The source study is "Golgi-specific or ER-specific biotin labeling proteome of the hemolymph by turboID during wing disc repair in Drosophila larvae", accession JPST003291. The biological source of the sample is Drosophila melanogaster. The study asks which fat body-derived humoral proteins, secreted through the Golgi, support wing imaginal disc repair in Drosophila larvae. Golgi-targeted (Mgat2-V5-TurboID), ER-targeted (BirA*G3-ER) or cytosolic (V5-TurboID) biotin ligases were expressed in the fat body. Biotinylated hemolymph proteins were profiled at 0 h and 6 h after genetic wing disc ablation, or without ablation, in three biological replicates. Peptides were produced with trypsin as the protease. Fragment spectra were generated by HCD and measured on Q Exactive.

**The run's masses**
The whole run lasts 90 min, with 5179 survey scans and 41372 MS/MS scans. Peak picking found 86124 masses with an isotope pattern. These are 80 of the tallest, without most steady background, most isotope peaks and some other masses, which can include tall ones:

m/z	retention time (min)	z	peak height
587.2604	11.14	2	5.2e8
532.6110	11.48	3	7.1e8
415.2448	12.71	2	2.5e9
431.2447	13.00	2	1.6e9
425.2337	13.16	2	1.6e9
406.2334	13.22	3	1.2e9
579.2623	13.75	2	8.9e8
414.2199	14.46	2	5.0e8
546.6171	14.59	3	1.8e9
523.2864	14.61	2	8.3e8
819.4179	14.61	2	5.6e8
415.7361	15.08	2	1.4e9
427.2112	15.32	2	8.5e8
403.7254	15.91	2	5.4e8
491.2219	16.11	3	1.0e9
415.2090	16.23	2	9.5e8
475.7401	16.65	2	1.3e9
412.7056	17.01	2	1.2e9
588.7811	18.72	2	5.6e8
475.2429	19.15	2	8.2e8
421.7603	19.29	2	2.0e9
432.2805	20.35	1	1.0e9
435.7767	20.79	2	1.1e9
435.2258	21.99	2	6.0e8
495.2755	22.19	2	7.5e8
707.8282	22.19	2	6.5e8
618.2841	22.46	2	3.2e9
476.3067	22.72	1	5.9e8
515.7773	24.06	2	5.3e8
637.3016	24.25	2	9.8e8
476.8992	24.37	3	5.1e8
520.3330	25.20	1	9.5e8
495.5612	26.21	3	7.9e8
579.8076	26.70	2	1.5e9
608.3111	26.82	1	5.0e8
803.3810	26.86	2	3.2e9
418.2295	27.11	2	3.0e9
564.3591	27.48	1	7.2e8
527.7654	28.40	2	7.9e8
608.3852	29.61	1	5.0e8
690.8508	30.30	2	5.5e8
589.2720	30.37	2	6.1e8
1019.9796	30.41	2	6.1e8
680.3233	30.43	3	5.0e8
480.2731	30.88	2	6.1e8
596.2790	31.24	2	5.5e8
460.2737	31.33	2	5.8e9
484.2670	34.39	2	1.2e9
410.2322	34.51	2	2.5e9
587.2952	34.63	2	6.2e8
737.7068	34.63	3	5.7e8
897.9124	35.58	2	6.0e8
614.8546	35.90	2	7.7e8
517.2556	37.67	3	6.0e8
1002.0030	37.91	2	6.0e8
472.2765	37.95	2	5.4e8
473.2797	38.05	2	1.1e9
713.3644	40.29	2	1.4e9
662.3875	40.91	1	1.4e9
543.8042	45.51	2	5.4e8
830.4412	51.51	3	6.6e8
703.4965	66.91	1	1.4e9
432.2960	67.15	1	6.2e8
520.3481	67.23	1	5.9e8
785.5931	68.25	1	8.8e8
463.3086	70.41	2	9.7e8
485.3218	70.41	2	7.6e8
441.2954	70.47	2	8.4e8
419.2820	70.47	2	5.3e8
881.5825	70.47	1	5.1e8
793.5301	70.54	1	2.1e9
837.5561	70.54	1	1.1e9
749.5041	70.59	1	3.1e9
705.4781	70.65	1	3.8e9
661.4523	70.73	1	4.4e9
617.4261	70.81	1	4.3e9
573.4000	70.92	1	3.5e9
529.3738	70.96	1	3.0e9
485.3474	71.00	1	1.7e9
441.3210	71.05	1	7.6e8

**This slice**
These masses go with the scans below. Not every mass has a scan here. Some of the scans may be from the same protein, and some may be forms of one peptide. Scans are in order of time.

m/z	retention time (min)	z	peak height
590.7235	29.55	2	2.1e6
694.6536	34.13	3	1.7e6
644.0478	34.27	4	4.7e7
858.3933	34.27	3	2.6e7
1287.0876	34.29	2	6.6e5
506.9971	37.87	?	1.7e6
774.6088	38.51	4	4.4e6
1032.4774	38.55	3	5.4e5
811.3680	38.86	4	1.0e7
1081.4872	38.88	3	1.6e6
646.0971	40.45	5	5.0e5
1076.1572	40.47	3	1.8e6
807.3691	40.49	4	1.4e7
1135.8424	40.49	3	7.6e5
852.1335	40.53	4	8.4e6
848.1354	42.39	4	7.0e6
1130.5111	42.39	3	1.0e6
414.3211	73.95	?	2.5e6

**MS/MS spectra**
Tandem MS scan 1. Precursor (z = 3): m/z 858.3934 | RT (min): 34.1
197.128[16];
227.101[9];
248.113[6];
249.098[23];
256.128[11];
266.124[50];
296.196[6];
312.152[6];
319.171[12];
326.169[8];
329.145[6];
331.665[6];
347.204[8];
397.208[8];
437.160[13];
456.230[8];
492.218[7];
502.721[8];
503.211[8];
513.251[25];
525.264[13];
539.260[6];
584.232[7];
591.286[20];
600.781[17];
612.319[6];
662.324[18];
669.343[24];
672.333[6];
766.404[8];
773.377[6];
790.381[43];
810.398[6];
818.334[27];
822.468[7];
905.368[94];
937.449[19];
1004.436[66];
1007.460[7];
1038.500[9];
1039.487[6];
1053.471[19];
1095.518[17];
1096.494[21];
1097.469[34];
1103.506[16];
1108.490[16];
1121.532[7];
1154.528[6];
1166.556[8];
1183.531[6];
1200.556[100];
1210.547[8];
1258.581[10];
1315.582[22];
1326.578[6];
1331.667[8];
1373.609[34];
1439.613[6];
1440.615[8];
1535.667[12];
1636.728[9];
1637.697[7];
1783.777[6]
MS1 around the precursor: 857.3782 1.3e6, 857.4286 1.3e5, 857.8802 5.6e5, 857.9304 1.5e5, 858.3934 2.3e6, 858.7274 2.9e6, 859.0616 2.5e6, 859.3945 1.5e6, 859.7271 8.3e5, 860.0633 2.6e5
Explained peaks: 319.171 y3 | 456.230 y4 | 513.251 y5 | 612.319 y6 | 669.343 y7 | 818.334 y8 | 905.368 y9 | 1004.436 y10 | 502.721 y10++ | 1103.506 y11 | 1200.556 y12 | 600.781 y12++ | 1315.582 y13 | 1535.667 y15 | 1636.728 y16 | 1783.777 y17 | 1154.528 y22++ | 266.124 b2 | 492.218 b4 | 591.286 b5 | 662.324 b6 | 331.665 b6++ | 790.381 b7 | 937.449 b8 | 1038.500 b9 | 1095.518 b10 | 1258.581 b11 | 1373.609 b12 | 326.169 y7-H2O++ | 1183.531 y12-NH3 | 248.113 b2-H2O | 249.098 b2-NH3 | 539.260 b10-H2O++ | 197.128 int PV | 227.101 int PE | 296.196 int PVV | 312.152 int DPV | 397.208 int PEVA | 525.264 int PEVAQ | 672.333 int PEVAQF
Matches:
  HQPEVAQFTGYDPVVSC[+45.9877]GVGHGSR (prob. 0.90)
Protein: Larval serum protein 2 (Lsp2, Q24388)

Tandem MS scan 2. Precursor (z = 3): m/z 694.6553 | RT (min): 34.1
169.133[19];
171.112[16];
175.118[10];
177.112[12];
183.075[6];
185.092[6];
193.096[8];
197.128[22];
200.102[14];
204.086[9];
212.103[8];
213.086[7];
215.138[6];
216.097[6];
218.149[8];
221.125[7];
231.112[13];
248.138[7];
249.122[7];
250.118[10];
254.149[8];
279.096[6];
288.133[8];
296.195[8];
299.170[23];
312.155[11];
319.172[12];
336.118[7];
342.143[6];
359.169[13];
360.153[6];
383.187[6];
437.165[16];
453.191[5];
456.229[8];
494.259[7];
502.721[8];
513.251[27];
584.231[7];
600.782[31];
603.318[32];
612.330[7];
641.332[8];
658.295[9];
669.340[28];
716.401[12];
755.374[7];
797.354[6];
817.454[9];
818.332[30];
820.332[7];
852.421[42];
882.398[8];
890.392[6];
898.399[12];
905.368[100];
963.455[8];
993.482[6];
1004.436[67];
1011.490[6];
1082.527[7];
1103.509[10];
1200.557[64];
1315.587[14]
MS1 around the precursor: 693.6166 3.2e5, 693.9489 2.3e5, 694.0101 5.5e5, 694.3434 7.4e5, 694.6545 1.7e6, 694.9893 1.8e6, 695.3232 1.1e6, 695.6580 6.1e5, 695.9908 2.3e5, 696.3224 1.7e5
Against scan 1, this peptide measures about 491.21 Da lighter. The peaks in common include that scan's y8, y9, y10, y10++, y11, y12, y12++ and y13. Shifted by that mass: that scan's b6 to 171.112 (b2 here), b7 to 299.170 (b3 here), b12 to 882.398 (b8 here).
Explained peaks: 175.118 y1 | 319.172 y3 | 456.229 y4 | 513.251 y5 | 669.340 y7 | 818.332 y8 | 905.368 y9 | 453.191 y9++ | 1004.436 y10 | 502.721 y10++ | 1103.509 y11 | 1200.557 y12 | 600.782 y12++ | 1315.587 y13 | 658.295 y13++ | 171.112 b2 | 299.170 b3 | 882.398 b8 | 169.133 int PV-CO | 185.092 int DP-CO | 197.128 int PV | 200.102 int AQ | 213.086 int DP | 231.112 int FT-H2O | 249.122 int FT | 279.096 int YD | 296.195 int PVV | 312.155 int DPV | 336.118 int GYD | 437.165 int TGYD
Matches:
  VAQFTGYDPVVSC[+45.9877]GVGHGSR (prob. 0.90)
Protein: Larval serum protein 2 (Lsp2, Q24388)

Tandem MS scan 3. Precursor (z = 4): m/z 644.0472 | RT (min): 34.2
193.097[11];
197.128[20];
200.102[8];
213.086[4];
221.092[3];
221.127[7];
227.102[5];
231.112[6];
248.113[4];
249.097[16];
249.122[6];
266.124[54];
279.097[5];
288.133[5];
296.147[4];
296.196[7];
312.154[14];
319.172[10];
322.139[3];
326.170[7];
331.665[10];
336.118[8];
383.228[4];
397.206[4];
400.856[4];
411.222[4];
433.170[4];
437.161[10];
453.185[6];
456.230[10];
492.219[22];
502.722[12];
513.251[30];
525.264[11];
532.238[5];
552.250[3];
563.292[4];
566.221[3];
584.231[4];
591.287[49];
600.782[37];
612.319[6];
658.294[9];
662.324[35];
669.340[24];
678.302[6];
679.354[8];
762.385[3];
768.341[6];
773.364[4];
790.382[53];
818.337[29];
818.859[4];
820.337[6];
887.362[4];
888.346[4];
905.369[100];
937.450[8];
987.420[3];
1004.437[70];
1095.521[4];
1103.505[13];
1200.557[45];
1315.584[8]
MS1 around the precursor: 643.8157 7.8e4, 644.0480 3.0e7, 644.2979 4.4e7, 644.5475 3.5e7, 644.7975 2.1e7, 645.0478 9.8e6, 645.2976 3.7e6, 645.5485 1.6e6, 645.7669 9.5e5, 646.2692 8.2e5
The same neutral mass as scan 1, at another charge and at about the same time. Recurring here: scan 1's y8, y9, y10, y10++, y11, y12, y12++ and y13.
Explained peaks: 319.172 y3 | 456.230 y4 | 513.251 y5 | 612.319 y6 | 669.340 y7 | 818.337 y8 | 905.369 y9 | 453.185 y9++ | 1004.437 y10 | 502.722 y10++ | 1103.505 y11 | 552.250 y11++ | 1200.557 y12 | 600.782 y12++ | 400.856 y12+++ | 1315.584 y13 | 658.294 y13++ | 768.341 y15++ | 818.859 y16++ | 266.124 b2 | 492.219 b4 | 591.287 b5 | 296.147 b5++ | 662.324 b6 | 331.665 b6++ | 790.382 b7 | 937.450 b8 | 1095.521 b10 | 326.170 y7-H2O++ | 887.362 y9-H2O | 888.346 y9-NH3 | 248.113 b2-H2O | 249.097 b2-NH3 | 678.302 b12-H2O++ | 563.292 a5 | 762.385 a7 | 193.097 int GY-CO | 197.128 int PV | 200.102 int AQ | 213.086 int DP | 221.092 int GY | 221.127 int FT-CO | 227.102 int PE | 231.112 int FT-H2O | 249.122 int FT | 279.097 int YD | 296.196 int PVV | 312.154 int DPV | 322.139 int TGY | 336.118 int GYD | 383.228 int PVVS | 397.206 int PEVA | 411.222 int DPVV | 433.170 int GYDP | 525.264 int PEVAQ
Matches:
  HQPEVAQFTGYDPVVSC[+45.9877]GVGHGSR (prob. 0.90)
Protein: Larval serum protein 2 (Lsp2, Q24388)

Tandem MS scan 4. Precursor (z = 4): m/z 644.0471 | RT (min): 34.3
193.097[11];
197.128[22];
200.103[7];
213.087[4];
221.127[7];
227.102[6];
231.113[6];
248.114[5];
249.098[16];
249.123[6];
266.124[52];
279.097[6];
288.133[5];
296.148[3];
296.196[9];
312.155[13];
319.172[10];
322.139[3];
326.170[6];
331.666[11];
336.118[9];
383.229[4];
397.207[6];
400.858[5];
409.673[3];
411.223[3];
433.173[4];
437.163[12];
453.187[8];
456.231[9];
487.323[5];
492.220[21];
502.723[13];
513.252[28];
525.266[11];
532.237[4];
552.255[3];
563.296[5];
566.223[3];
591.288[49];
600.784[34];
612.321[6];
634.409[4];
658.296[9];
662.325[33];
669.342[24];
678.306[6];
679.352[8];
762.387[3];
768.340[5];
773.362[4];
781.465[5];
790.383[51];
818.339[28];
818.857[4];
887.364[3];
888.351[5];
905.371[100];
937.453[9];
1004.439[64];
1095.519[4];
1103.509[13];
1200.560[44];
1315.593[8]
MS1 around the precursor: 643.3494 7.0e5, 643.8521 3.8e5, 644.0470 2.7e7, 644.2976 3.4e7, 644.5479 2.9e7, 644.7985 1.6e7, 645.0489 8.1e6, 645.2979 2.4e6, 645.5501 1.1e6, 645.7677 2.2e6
Same precursor as scan 3 and at about the same time. Recurring here: that scan's y11++, y12, y12++, y12+++, y13, y13++, y15++ and y16++.
Explained peaks: 319.172 y3 | 456.231 y4 | 513.252 y5 | 612.321 y6 | 669.342 y7 | 818.339 y8 | 409.673 y8++ | 905.371 y9 | 453.187 y9++ | 1004.439 y10 | 502.723 y10++ | 1103.509 y11 | 552.255 y11++ | 1200.560 y12 | 600.784 y12++ | 400.858 y12+++ | 1315.593 y13 | 658.296 y13++ | 768.340 y15++ | 818.857 y16++ | 266.124 b2 | 492.220 b4 | 591.288 b5 | 296.148 b5++ | 662.325 b6 | 331.666 b6++ | 790.383 b7 | 937.453 b8 | 1095.519 b10 | 326.170 y7-H2O++ | 887.364 y9-H2O | 888.351 y9-NH3 | 248.114 b2-H2O | 249.098 b2-NH3 | 773.362 b7-NH3 | 678.306 b12-H2O++ | 563.296 a5 | 762.387 a7 | 197.128 int PV | 200.103 int AQ | 213.087 int DP | 221.127 int FT-CO | 227.102 int PE | 231.113 int FT-H2O | 249.123 int FT | 279.097 int YD | 296.196 int PVV | 312.155 int DPV | 322.139 int TGY | 336.118 int GYD | 383.229 int PVVS | 397.207 int PEVA | 411.223 int DPVV | 433.173 int GYDP | 437.163 int TGYD | 525.266 int PEVAQ
Matches:
  HQPEVAQFTGYDPVVSC[+45.9877]GVGHGSR (prob. 0.90)
Protein: Larval serum protein 2 (Lsp2, Q24388)

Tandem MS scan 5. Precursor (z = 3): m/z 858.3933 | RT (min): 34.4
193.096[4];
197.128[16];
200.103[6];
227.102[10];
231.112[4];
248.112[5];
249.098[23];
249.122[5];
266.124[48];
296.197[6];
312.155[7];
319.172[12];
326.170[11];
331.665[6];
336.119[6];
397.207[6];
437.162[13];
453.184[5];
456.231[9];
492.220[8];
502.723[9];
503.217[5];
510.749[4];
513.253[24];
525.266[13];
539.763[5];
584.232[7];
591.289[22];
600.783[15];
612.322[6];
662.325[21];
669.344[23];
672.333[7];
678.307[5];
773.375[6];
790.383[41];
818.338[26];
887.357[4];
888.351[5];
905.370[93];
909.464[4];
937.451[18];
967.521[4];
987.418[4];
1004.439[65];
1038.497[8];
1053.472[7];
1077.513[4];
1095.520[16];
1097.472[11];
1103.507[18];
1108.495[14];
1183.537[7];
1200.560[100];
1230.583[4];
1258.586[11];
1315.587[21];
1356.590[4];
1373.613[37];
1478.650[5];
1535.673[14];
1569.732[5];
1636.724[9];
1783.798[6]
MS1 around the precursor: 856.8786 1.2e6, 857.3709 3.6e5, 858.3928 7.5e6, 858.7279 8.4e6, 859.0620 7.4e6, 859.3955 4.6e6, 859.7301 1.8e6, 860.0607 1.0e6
Same precursor as scan 1 and at about the same time. Shared peaks include scan 1's y10++, y11, y12, y12++, y13, y15, y16 and y17.
Explained peaks: 319.172 y3 | 456.231 y4 | 513.253 y5 | 612.322 y6 | 669.344 y7 | 818.338 y8 | 905.370 y9 | 453.184 y9++ | 1004.439 y10 | 502.723 y10++ | 1103.507 y11 | 1200.560 y12 | 600.783 y12++ | 1315.587 y13 | 1478.650 y14 | 1535.673 y15 | 1636.724 y16 | 1783.798 y17 | 266.124 b2 | 492.220 b4 | 591.289 b5 | 662.325 b6 | 331.665 b6++ | 790.383 b7 | 937.451 b8 | 1038.497 b9 | 1095.520 b10 | 1258.586 b11 | 1373.613 b12 | 1569.732 b14 | 326.170 y7-H2O++ | 887.357 y9-H2O | 888.351 y9-NH3 | 987.418 y10-NH3 | 1183.537 y12-NH3 | 248.112 b2-H2O | 249.098 b2-NH3 | 510.749 b9-H2O++ | 1077.513 b10-H2O | 1356.590 b12-NH3 | 678.307 b12-H2O++ | 1230.583 a11 | 197.128 int PV | 200.103 int AQ | 227.102 int PE | 231.112 int FT-H2O | 249.122 int FT | 296.197 int PVV | 312.155 int DPV | 336.119 int GYD | 397.207 int PEVA | 525.266 int PEVAQ | 672.333 int PEVAQF
Matches:
  HQPEVAQFTGYDPVVSC[+45.9877]GVGHGSR (prob. 0.90)
Protein: Larval serum protein 2 (Lsp2, Q24388)

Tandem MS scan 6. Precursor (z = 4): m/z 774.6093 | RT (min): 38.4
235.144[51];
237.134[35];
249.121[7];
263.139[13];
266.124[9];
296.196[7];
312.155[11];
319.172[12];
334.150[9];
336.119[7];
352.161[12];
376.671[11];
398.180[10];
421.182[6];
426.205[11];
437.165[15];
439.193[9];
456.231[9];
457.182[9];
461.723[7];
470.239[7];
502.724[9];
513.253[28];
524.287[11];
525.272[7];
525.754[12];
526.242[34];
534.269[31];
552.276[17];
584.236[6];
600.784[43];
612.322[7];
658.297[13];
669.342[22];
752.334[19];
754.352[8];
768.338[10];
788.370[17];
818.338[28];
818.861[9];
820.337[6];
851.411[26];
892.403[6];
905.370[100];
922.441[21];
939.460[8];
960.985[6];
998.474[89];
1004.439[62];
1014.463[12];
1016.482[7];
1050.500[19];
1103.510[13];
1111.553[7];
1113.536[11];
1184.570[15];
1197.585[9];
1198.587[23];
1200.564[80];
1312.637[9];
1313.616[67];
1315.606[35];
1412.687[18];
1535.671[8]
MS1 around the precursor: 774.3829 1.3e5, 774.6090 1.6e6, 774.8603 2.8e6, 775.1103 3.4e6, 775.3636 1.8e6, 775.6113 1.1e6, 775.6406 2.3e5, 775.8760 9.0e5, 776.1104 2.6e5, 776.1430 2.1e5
Compared with scan 3, the neutral mass is about 522.25 Da heavier. The peaks in common include scan 3's y10, y10++, y11, y12, y12++, y13++, y15++ and y16++. Moved by the same mass: that scan's b2 to 788.370 (b6 here), b4 to 1014.463 (b8 here), b5 to 1113.536 (b9 here), b6 to 1184.570 (b10 here), b7 to 1312.637 (b11 here).
Explained peaks: 319.172 y3 | 456.231 y4 | 513.253 y5 | 612.322 y6 | 669.342 y7 | 818.338 y8 | 905.370 y9 | 1004.439 y10 | 502.724 y10++ | 1103.510 y11 | 1200.564 y12 | 600.784 y12++ | 658.297 y13++ | 1535.671 y15 | 768.338 y15++ | 818.861 y16++ | 892.403 y17++ | 263.139 b2 | 788.370 b6 | 1014.463 b8 | 1113.536 b9 | 1184.570 b10 | 1312.637 b11 | 235.144 a2 | 249.121 int FT | 266.124 int HQ | 296.196 int PVV | 312.155 int DPV | 336.119 int GYD | 398.180 int PYH | 437.165 int TGYD | 526.242 int PYHQ | 752.334 int PYHQPE
Matches:
  VYPYHQPEVAQFTGYDPVVSC[+45.9877]GVGHGSR (prob. 0.90)
Protein: Larval serum protein 2 (Lsp2, Q24388)

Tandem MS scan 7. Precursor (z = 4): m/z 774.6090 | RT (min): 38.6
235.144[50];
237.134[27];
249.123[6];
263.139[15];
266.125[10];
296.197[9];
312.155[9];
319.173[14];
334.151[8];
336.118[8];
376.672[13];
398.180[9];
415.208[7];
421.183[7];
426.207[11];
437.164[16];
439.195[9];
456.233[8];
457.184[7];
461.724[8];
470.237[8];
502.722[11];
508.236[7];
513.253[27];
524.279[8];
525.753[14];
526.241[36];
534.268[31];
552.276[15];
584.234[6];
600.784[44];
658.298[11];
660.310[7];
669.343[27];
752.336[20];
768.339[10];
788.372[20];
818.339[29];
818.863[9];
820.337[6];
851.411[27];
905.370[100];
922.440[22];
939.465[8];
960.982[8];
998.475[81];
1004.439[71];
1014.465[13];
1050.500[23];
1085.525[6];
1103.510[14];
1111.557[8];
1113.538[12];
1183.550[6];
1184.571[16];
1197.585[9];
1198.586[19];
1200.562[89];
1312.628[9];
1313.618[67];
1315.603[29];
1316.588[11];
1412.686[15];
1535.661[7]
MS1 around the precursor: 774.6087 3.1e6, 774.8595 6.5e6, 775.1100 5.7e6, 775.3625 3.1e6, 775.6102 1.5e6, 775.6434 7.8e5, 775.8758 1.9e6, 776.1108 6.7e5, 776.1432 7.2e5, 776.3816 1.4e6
The same precursor as scan 6 and at about the same time. The peaks in common include scan 6's y10++, y11, y12, y12++, y13++, y15, y15++ and y16++.
Explained peaks: 319.173 y3 | 456.233 y4 | 513.253 y5 | 669.343 y7 | 818.339 y8 | 905.370 y9 | 1004.439 y10 | 502.722 y10++ | 1103.510 y11 | 1200.562 y12 | 600.784 y12++ | 658.298 y13++ | 439.195 y13+++ | 1535.661 y15 | 768.339 y15++ | 818.863 y16++ | 263.139 b2 | 660.310 b5 | 788.372 b6 | 1014.465 b8 | 1113.538 b9 | 1184.571 b10 | 1312.628 b11 | 235.144 a2 | 249.123 int FT | 266.125 int HQ | 296.197 int PVV | 312.155 int DPV | 336.118 int GYD | 398.180 int PYH | 437.164 int TGYD | 526.241 int PYHQ | 752.336 int PYHQPE
Matches:
  VYPYHQPEVAQFTGYDPVVSC[+45.9877]GVGHGSR (prob. 0.90)
Protein: Larval serum protein 2 (Lsp2, Q24388)

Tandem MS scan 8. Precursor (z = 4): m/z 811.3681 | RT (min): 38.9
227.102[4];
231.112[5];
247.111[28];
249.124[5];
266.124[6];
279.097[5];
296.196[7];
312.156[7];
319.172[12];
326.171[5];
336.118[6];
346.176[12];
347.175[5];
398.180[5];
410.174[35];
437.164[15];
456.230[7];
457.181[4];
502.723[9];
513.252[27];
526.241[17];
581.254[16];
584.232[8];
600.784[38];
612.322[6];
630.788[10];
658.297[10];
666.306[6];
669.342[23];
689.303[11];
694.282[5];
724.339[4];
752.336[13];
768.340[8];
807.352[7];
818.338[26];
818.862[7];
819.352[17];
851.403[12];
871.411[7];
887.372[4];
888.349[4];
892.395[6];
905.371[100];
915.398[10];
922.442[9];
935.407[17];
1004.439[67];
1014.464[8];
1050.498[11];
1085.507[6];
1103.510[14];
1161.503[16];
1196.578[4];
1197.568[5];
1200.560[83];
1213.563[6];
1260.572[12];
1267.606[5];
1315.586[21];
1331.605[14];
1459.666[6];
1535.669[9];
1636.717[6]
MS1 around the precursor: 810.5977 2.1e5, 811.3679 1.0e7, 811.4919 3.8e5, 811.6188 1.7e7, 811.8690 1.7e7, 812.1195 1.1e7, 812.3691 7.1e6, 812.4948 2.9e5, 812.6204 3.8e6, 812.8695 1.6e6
Compared with scan 6, the neutral mass is about 147.04 Da heavier. The peaks in common include scan 6's y11, y12, y12++, y13++, y15, y15++, y16++ and y17++. Moved by the same mass: that scan's b2 to 410.174 (b3 here), b6 to 935.407 (b7 here), b8 to 1161.503 (b9 here), b9 to 1260.572 (b10 here), b10 to 1331.605 (b11 here).
Explained peaks: 319.172 y3 | 456.230 y4 | 513.252 y5 | 612.322 y6 | 669.342 y7 | 818.338 y8 | 905.371 y9 | 1004.439 y10 | 502.723 y10++ | 1103.510 y11 | 1200.560 y12 | 600.784 y12++ | 1315.586 y13 | 658.297 y13++ | 1535.669 y15 | 768.340 y15++ | 1636.717 y16 | 818.862 y16++ | 892.395 y17++ | 247.111 b2 | 410.174 b3 | 807.352 b6 | 935.407 b7 | 1161.503 b9 | 581.254 b9++ | 1260.572 b10 | 630.788 b10++ | 1331.605 b11 | 666.306 b11++ | 1459.666 b12 | 326.171 y7-H2O++ | 888.349 y9-NH3 | 1085.507 y11-H2O | 346.176 b3-CH4SO | 871.411 b7-CH4SO | 1196.578 b10-CH4SO | 1267.606 b11-CH4SO | 227.102 int PE | 231.112 int FT-H2O | 249.124 int FT | 266.124 int HQ | 279.097 int YD | 296.196 int PVV | 312.156 int DPV | 336.118 int GYD | 398.180 int PYH | 437.164 int TGYD | 526.241 int PYHQ | 752.336 int PYHQPE
Matches:
  M[+15.9949]VYPYHQPEVAQFTGYDPVVSC[+45.9877]GVGHGSR (prob. 0.90)
Protein: Larval serum protein 2 (Lsp2, Q24388)

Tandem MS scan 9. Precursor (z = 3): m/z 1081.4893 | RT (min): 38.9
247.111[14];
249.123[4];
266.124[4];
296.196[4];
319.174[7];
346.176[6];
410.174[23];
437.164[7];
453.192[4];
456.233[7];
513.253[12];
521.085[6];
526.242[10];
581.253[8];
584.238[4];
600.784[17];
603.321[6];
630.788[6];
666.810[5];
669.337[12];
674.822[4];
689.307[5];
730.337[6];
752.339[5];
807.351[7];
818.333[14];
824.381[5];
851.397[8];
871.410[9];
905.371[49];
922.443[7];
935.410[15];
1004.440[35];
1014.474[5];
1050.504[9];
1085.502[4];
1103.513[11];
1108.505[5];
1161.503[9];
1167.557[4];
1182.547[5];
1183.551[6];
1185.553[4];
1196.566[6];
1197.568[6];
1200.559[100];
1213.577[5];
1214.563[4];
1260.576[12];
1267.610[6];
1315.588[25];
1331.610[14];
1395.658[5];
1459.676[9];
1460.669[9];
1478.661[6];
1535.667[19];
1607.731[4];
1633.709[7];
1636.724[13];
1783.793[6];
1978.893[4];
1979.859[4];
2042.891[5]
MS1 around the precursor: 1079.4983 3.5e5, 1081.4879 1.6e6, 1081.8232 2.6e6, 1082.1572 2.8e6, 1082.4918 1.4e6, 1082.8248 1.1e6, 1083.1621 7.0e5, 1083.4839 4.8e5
The same neutral mass as scan 8, in a different charge state and at about the same time. The peaks in common include scan 8's y9, y10, y11, y12, y12++, y13, y15 and y16.
Explained peaks: 319.174 y3 | 456.233 y4 | 513.253 y5 | 669.337 y7 | 818.333 y8 | 905.371 y9 | 453.192 y9++ | 1004.440 y10 | 1103.513 y11 | 1200.559 y12 | 600.784 y12++ | 1315.588 y13 | 1478.661 y14 | 1535.667 y15 | 1636.724 y16 | 1783.793 y17 | 247.111 b2 | 410.174 b3 | 807.351 b6 | 935.410 b7 | 1161.503 b9 | 581.253 b9++ | 1260.576 b10 | 630.788 b10++ | 1331.610 b11 | 1459.676 b12 | 730.337 b12++ | 2042.891 b17 | 1085.502 y11-H2O | 1182.547 y12-H2O | 1183.551 y12-NH3 | 346.176 b3-CH4SO | 871.410 b7-CH4SO | 1196.566 b10-CH4SO | 1267.610 b11-CH4SO | 1978.893 b17-CH4SO | 249.123 int FT | 266.124 int HQ | 296.196 int PVV | 437.164 int TGYD | 526.242 int PYHQ | 752.339 int PYHQPE | 1197.568 b10-CH4SO isotope | 1460.669 b12 isotope
Matches:
  M[+15.9949]VYPYHQPEVAQFTGYDPVVSC[+45.9877]GVGHGSR (prob. 0.90)
Protein: Larval serum protein 2 (Lsp2, Q24388)

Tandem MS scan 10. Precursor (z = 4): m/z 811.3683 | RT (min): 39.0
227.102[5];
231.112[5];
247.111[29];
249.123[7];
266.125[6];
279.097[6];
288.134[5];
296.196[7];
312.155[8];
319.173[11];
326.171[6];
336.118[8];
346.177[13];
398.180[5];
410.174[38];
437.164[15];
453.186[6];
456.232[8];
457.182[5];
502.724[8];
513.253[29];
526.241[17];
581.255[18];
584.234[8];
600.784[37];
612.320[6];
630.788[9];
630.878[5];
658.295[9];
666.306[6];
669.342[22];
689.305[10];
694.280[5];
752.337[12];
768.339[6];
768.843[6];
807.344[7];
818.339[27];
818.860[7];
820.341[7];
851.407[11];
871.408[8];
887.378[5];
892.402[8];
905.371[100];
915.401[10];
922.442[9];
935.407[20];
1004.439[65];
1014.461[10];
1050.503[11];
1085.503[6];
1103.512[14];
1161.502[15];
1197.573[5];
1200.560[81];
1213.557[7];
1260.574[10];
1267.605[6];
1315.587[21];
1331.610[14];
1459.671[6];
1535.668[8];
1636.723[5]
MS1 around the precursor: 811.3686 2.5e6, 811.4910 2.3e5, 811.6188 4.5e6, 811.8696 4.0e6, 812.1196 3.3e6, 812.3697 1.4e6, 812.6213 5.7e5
Same precursor as scan 8 and at about the same time. The peaks in common include scan 8's y12++, y13, y13++, y15, y15++, y16, y16++ and y17++.
Explained peaks: 319.173 y3 | 456.232 y4 | 513.253 y5 | 612.320 y6 | 669.342 y7 | 818.339 y8 | 905.371 y9 | 453.186 y9++ | 1004.439 y10 | 502.724 y10++ | 1103.512 y11 | 1200.560 y12 | 600.784 y12++ | 1315.587 y13 | 658.295 y13++ | 1535.668 y15 | 768.339 y15++ | 1636.723 y16 | 818.860 y16++ | 892.402 y17++ | 247.111 b2 | 410.174 b3 | 807.344 b6 | 935.407 b7 | 1161.502 b9 | 581.255 b9++ | 1260.574 b10 | 630.788 b10++ | 1331.610 b11 | 666.306 b11++ | 1459.671 b12 | 326.171 y7-H2O++ | 1085.503 y11-H2O | 346.177 b3-CH4SO | 871.408 b7-CH4SO | 1267.605 b11-CH4SO | 227.102 int PE | 231.112 int FT-H2O | 249.123 int FT | 266.125 int HQ | 279.097 int YD | 296.196 int PVV | 312.155 int DPV | 336.118 int GYD | 398.180 int PYH | 437.164 int TGYD | 526.241 int PYHQ | 752.337 int PYHQPE | 768.843 y15++ isotope
Matches:
  M[+15.9949]VYPYHQPEVAQFTGYDPVVSC[+45.9877]GVGHGSR (prob. 0.90)
Protein: Larval serum protein 2 (Lsp2, Q24388)

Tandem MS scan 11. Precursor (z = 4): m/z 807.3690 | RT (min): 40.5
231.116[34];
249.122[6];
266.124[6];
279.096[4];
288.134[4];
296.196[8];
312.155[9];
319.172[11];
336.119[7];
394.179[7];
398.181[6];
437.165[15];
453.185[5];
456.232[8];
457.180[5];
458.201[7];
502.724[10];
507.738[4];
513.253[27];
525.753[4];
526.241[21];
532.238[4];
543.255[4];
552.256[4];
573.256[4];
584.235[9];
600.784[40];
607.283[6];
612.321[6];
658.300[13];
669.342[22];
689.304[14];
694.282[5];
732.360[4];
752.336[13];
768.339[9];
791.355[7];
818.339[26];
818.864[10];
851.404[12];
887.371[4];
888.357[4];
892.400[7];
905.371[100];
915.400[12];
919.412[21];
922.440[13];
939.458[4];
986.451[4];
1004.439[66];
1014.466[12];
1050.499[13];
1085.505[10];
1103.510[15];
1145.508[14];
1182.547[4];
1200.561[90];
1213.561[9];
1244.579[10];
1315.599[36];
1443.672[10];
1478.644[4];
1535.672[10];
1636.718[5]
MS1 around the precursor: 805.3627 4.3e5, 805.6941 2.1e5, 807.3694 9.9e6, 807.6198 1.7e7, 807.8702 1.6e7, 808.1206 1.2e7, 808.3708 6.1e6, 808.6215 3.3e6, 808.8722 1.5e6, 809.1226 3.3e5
Relative to scan 8, the neutral mass is about 16.00 Da lighter. Shared peaks include that scan's y11, y12, y12++, y15, y15++, y16, y16++ and y17++. Shifted by that mass: scan 8's b2 to 231.116, b3 to 394.179, b6 to 791.355, b7 to 919.412, b9 to 1145.508.
Explained peaks: 319.172 y3 | 456.232 y4 | 513.253 y5 | 612.321 y6 | 669.342 y7 | 818.339 y8 | 905.371 y9 | 453.185 y9++ | 1004.439 y10 | 502.724 y10++ | 1103.510 y11 | 552.256 y11++ | 1200.561 y12 | 600.784 y12++ | 1478.644 y14 | 1535.672 y15 | 768.339 y15++ | 1636.718 y16 | 818.864 y16++ | 892.400 y17++ | 231.116 b2 | 394.179 b3 | 791.355 b6 | 919.412 b7 | 1145.508 b9 | 573.256 b9++ | 1244.579 b10 | 1443.672 b12 | 1085.505 y11-H2O | 543.255 y11-H2O++ | 1182.547 y12-H2O | 249.122 int FT | 266.124 int HQ | 279.096 int YD | 296.196 int PVV | 312.155 int DPV | 336.119 int GYD | 398.181 int PYH | 437.165 int TGYD | 526.241 int PYHQ | 752.336 int PYHQPE
Matches:
  MVYPYHQPEVAQFTGYDPVVSC[+45.9877]GVGHGSR (prob. 0.90)
Protein: Larval serum protein 2 (Lsp2, Q24388)

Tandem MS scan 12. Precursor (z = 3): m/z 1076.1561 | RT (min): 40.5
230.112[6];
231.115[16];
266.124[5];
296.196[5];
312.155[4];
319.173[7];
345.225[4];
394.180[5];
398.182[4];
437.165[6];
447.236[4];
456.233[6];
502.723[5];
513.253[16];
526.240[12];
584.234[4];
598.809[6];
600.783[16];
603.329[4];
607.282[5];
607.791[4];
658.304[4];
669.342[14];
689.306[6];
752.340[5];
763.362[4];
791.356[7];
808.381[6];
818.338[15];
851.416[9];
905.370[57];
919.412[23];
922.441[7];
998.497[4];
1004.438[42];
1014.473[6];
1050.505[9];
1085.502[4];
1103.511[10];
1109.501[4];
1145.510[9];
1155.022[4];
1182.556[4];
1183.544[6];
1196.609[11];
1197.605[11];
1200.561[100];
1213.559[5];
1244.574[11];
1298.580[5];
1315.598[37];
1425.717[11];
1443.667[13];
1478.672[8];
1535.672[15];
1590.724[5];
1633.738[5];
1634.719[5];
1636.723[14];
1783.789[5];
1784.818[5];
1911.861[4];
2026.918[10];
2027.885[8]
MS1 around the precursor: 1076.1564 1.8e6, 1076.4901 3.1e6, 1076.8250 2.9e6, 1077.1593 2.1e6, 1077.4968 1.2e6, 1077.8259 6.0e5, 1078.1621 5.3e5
The same neutral mass as scan 11, at another charge and at about the same time. The peaks in common include that scan's y10, y10++, y11, y12, y12++, y14, y15 and y16.
Explained peaks: 319.173 y3 | 456.233 y4 | 513.253 y5 | 669.342 y7 | 818.338 y8 | 905.370 y9 | 1004.438 y10 | 502.723 y10++ | 1103.511 y11 | 1200.561 y12 | 600.783 y12++ | 1478.672 y14 | 1535.672 y15 | 1636.723 y16 | 1783.789 y17 | 231.115 b2 | 394.180 b3 | 791.356 b6 | 919.412 b7 | 1145.510 b9 | 1244.574 b10 | 1315.598 b11 | 658.304 b11++ | 1443.667 b12 | 1590.724 b13 | 1911.861 b16 | 2026.918 b17 | 1085.502 y11-H2O | 1182.556 y12-H2O | 1183.544 y12-NH3 | 1298.580 b11-NH3 | 763.362 a6 | 266.124 int HQ | 296.196 int PVV | 312.155 int DPV | 398.182 int PYH | 437.165 int TGYD | 526.240 int PYHQ | 752.340 int PYHQPE
Matches:
  MVYPYHQPEVAQFTGYDPVVSC[+45.9877]GVGHGSR (prob. 0.90)
Protein: Larval serum protein 2 (Lsp2, Q24388)

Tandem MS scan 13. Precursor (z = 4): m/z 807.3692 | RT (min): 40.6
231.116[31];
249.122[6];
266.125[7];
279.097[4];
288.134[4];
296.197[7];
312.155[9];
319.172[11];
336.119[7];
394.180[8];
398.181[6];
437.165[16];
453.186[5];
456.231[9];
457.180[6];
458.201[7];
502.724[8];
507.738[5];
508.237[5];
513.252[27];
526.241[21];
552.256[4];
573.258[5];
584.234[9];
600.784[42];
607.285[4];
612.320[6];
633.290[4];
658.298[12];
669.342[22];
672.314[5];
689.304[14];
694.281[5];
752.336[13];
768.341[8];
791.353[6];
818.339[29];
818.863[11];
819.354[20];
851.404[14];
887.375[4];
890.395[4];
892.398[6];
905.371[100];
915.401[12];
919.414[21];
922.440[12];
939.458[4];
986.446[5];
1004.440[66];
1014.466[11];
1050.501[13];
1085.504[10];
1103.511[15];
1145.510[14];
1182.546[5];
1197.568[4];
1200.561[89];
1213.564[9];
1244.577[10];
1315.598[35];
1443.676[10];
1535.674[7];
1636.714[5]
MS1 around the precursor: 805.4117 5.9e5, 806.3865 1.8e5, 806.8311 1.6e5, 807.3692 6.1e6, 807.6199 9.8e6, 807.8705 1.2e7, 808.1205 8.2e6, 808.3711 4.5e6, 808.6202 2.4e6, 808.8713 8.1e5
Same precursor as scan 11 and at about the same time. Recurring here: scan 11's y11++, y12, y12++, y15, y15++, y16, y16++ and y17++.
Explained peaks: 319.172 y3 | 456.231 y4 | 513.252 y5 | 612.320 y6 | 669.342 y7 | 818.339 y8 | 905.371 y9 | 453.186 y9++ | 1004.440 y10 | 502.724 y10++ | 1103.511 y11 | 552.256 y11++ | 1200.561 y12 | 600.784 y12++ | 1535.674 y15 | 768.341 y15++ | 1636.714 y16 | 818.863 y16++ | 892.398 y17++ | 231.116 b2 | 394.180 b3 | 791.353 b6 | 919.414 b7 | 1145.510 b9 | 573.258 b9++ | 1244.577 b10 | 1443.676 b12 | 1085.504 y11-H2O | 1182.546 y12-H2O | 249.122 int FT | 266.125 int HQ | 279.097 int YD | 296.197 int PVV | 312.155 int DPV | 336.119 int GYD | 398.181 int PYH | 437.165 int TGYD | 526.241 int PYHQ | 752.336 int PYHQPE
Matches:
  MVYPYHQPEVAQFTGYDPVVSC[+45.9877]GVGHGSR (prob. 0.90)
Protein: Larval serum protein 2 (Lsp2, Q24388)

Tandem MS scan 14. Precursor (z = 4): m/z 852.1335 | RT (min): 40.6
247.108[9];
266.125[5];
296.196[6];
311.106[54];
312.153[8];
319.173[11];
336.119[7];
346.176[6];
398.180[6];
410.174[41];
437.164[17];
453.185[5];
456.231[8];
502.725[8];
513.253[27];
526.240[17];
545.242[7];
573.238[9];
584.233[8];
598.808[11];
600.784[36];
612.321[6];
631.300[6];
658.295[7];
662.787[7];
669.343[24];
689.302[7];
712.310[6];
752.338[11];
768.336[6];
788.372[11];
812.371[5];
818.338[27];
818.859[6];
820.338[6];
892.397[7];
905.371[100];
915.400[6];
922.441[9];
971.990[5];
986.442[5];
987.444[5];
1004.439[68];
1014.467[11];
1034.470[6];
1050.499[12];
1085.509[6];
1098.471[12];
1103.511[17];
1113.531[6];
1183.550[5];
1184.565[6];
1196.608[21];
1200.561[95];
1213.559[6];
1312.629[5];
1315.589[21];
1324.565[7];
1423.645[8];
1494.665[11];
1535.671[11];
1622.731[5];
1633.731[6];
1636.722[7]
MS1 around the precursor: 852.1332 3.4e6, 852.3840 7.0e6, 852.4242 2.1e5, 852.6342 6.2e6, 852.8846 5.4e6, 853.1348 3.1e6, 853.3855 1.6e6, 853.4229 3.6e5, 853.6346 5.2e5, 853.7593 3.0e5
Against scan 9, this peptide measures about 163.06 Da heavier. The peaks in common include scan 9's y9++, y10, y11, y12, y12++, y13, y15 and y16. Moved by the same mass, divided by the ion's charge: scan 9's b2 to 410.174 (b3 here), b3 to 573.238 (b4 here), b7 to 1098.471 (b8 here), b9 to 1324.565 (b10 here), b9++ to 662.787 (b10++ here).
Explained peaks: 319.173 y3 | 456.231 y4 | 513.253 y5 | 612.321 y6 | 669.343 y7 | 818.338 y8 | 905.371 y9 | 453.185 y9++ | 1004.439 y10 | 502.725 y10++ | 1103.511 y11 | 1200.561 y12 | 600.784 y12++ | 1315.589 y13 | 658.295 y13++ | 1535.671 y15 | 768.336 y15++ | 1636.722 y16 | 818.859 y16++ | 892.397 y17++ | 311.106 b2 | 410.174 b3 | 573.238 b4 | 1098.471 b8 | 1324.565 b10 | 662.787 b10++ | 1423.645 b11 | 1494.665 b12 | 1622.731 b13 | 247.108 b2-CH4SO | 346.176 b3-CH4SO | 1034.470 b8-CH4SO | 545.242 a4 | 266.125 int HQ | 296.196 int PVV | 312.153 int DPV | 336.119 int GYD | 398.180 int PYH | 437.164 int TGYD | 526.240 int PYHQ | 752.338 int PYHQPE
Matches:
  YM[+15.9949]VYPYHQPEVAQFTGYDPVVSC[+45.9877]GVGHGSR (prob. 0.90)
Protein: Larval serum protein 2 (Lsp2, Q24388)

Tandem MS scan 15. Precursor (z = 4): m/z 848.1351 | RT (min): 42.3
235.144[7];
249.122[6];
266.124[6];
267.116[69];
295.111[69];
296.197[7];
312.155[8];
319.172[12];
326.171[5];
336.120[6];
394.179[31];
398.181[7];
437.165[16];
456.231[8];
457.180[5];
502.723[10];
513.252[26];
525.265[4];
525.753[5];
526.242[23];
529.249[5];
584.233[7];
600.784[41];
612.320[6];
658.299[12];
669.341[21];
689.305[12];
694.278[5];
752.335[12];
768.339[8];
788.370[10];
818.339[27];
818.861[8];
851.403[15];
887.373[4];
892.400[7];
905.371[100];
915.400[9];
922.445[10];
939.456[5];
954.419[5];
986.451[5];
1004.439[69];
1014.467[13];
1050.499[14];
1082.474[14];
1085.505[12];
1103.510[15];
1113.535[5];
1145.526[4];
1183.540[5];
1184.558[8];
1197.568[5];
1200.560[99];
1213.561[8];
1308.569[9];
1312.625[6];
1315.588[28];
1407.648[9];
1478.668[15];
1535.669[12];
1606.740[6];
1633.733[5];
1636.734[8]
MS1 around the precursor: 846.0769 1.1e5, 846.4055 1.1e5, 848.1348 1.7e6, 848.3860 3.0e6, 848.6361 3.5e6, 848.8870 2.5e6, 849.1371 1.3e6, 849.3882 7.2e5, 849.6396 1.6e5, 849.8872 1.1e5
Against scan 14, the neutral mass is about 15.99 Da lighter. Recurring here: that scan's y12, y12++, y13, y13++, y15, y15++, y16++ and y17++. Moved by the same mass: that scan's b2 to 295.111, b3 to 394.179, b8 to 1082.474, b10 to 1308.569, b11 to 1407.648.
Explained peaks: 319.172 y3 | 456.231 y4 | 513.252 y5 | 612.320 y6 | 669.341 y7 | 818.339 y8 | 905.371 y9 | 1004.439 y10 | 502.723 y10++ | 1103.510 y11 | 1200.560 y12 | 600.784 y12++ | 1315.588 y13 | 658.299 y13++ | 1535.669 y15 | 768.339 y15++ | 818.861 y16++ | 892.400 y17++ | 295.111 b2 | 394.179 b3 | 954.419 b7 | 1082.474 b8 | 1308.569 b10 | 1407.648 b11 | 1478.668 b12 | 1606.740 b13 | 326.171 y7-H2O++ | 1085.505 y11-H2O | 1183.540 y12-NH3 | 1145.526 y22-H2O++ | 267.116 a2 | 249.122 int FT | 266.124 int HQ | 296.197 int PVV | 312.155 int DPV | 336.120 int GYD | 398.181 int PYH | 437.165 int TGYD | 525.265 int PEVAQ | 526.242 int PYHQ | 752.335 int PYHQPE
Matches:
  YMVYPYHQPEVAQFTGYDPVVSC[+45.9877]GVGHGSR (prob. 0.90)
Protein: Larval serum protein 2 (Lsp2, Q24388)

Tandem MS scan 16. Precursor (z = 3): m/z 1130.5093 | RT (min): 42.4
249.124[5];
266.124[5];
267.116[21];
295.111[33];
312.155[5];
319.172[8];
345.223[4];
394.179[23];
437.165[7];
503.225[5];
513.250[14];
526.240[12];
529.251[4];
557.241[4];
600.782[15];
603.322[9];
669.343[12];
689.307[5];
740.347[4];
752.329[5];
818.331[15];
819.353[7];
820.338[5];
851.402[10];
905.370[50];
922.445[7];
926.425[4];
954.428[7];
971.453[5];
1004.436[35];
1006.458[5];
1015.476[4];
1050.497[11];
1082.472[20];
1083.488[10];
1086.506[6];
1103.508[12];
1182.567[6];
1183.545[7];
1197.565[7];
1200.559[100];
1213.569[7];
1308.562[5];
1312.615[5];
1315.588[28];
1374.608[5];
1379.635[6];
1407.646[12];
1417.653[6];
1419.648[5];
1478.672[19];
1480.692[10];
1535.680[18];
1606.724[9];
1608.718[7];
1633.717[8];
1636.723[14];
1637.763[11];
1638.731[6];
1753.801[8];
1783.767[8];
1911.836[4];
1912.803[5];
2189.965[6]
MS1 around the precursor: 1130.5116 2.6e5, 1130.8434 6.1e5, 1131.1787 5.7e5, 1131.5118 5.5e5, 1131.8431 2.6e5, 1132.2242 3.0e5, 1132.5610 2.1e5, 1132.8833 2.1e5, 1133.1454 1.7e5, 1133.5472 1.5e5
The same neutral mass as scan 15, in a different charge state and at about the same time. Recurring here: that scan's y8, y9, y10, y11, y12, y12++, y13 and y15.
Explained peaks: 319.172 y3 | 513.250 y5 | 669.343 y7 | 818.331 y8 | 905.370 y9 | 1004.436 y10 | 1103.508 y11 | 1200.559 y12 | 600.782 y12++ | 1315.588 y13 | 1535.680 y15 | 1636.723 y16 | 1783.767 y17 | 295.111 b2 | 394.179 b3 | 557.241 b4 | 954.428 b7 | 1082.472 b8 | 1308.562 b10 | 1407.646 b11 | 1478.672 b12 | 1606.724 b13 | 1753.801 b14 | 2189.965 b18 | 1182.567 y12-H2O | 1183.545 y12-NH3 | 267.116 a2 | 529.251 a4 | 926.425 a7 | 1379.635 a11 | 249.124 int FT | 266.124 int HQ | 312.155 int DPV | 437.165 int TGYD | 526.240 int PYHQ
Matches:
  YMVYPYHQPEVAQFTGYDPVVSC[+45.9877]GVGHGSR (prob. 0.90)
Protein: Larval serum protein 2 (Lsp2, Q24388)

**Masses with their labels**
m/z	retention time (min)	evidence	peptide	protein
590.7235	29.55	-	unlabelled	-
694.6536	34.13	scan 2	VAQFTGYDPVVSC[+45.9877]GVGHGSR	Lsp2
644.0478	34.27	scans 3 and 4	HQPEVAQFTGYDPVVSC[+45.9877]GVGHGSR	Lsp2
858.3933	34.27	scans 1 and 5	HQPEVAQFTGYDPVVSC[+45.9877]GVGHGSR	Lsp2
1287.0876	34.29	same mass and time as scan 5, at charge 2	HQPEVAQFTGYDPVVSC[+45.9877]GVGHGSR	Lsp2
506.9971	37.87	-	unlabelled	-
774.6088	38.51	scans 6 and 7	VYPYHQPEVAQFTGYDPVVSC[+45.9877]GVGHGSR	Lsp2
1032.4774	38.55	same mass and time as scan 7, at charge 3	VYPYHQPEVAQFTGYDPVVSC[+45.9877]GVGHGSR	Lsp2
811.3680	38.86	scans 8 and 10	M[+15.9949]VYPYHQPEVAQFTGYDPVVSC[+45.9877]GVGHGSR	Lsp2
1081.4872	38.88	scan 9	M[+15.9949]VYPYHQPEVAQFTGYDPVVSC[+45.9877]GVGHGSR	Lsp2
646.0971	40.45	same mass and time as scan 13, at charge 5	MVYPYHQPEVAQFTGYDPVVSC[+45.9877]GVGHGSR	Lsp2
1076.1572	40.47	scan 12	MVYPYHQPEVAQFTGYDPVVSC[+45.9877]GVGHGSR	Lsp2
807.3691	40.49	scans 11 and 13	MVYPYHQPEVAQFTGYDPVVSC[+45.9877]GVGHGSR	Lsp2
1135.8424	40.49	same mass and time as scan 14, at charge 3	YM[+15.9949]VYPYHQPEVAQFTGYDPVVSC[+45.9877]GVGHGSR	Lsp2
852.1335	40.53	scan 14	YM[+15.9949]VYPYHQPEVAQFTGYDPVVSC[+45.9877]GVGHGSR	Lsp2
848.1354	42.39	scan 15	YMVYPYHQPEVAQFTGYDPVVSC[+45.9877]GVGHGSR	Lsp2
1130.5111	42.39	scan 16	YMVYPYHQPEVAQFTGYDPVVSC[+45.9877]GVGHGSR	Lsp2
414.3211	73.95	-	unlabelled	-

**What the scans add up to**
- Scans 1, 2, 3, 4, 5, 6, 7, 8, 9, 10, 11, 12, 13, 14, 15 and 16: 5 peptides of Larval serum protein 2 (Lsp2, Q24388). These scans cover residues 629-658 of its 701 residues.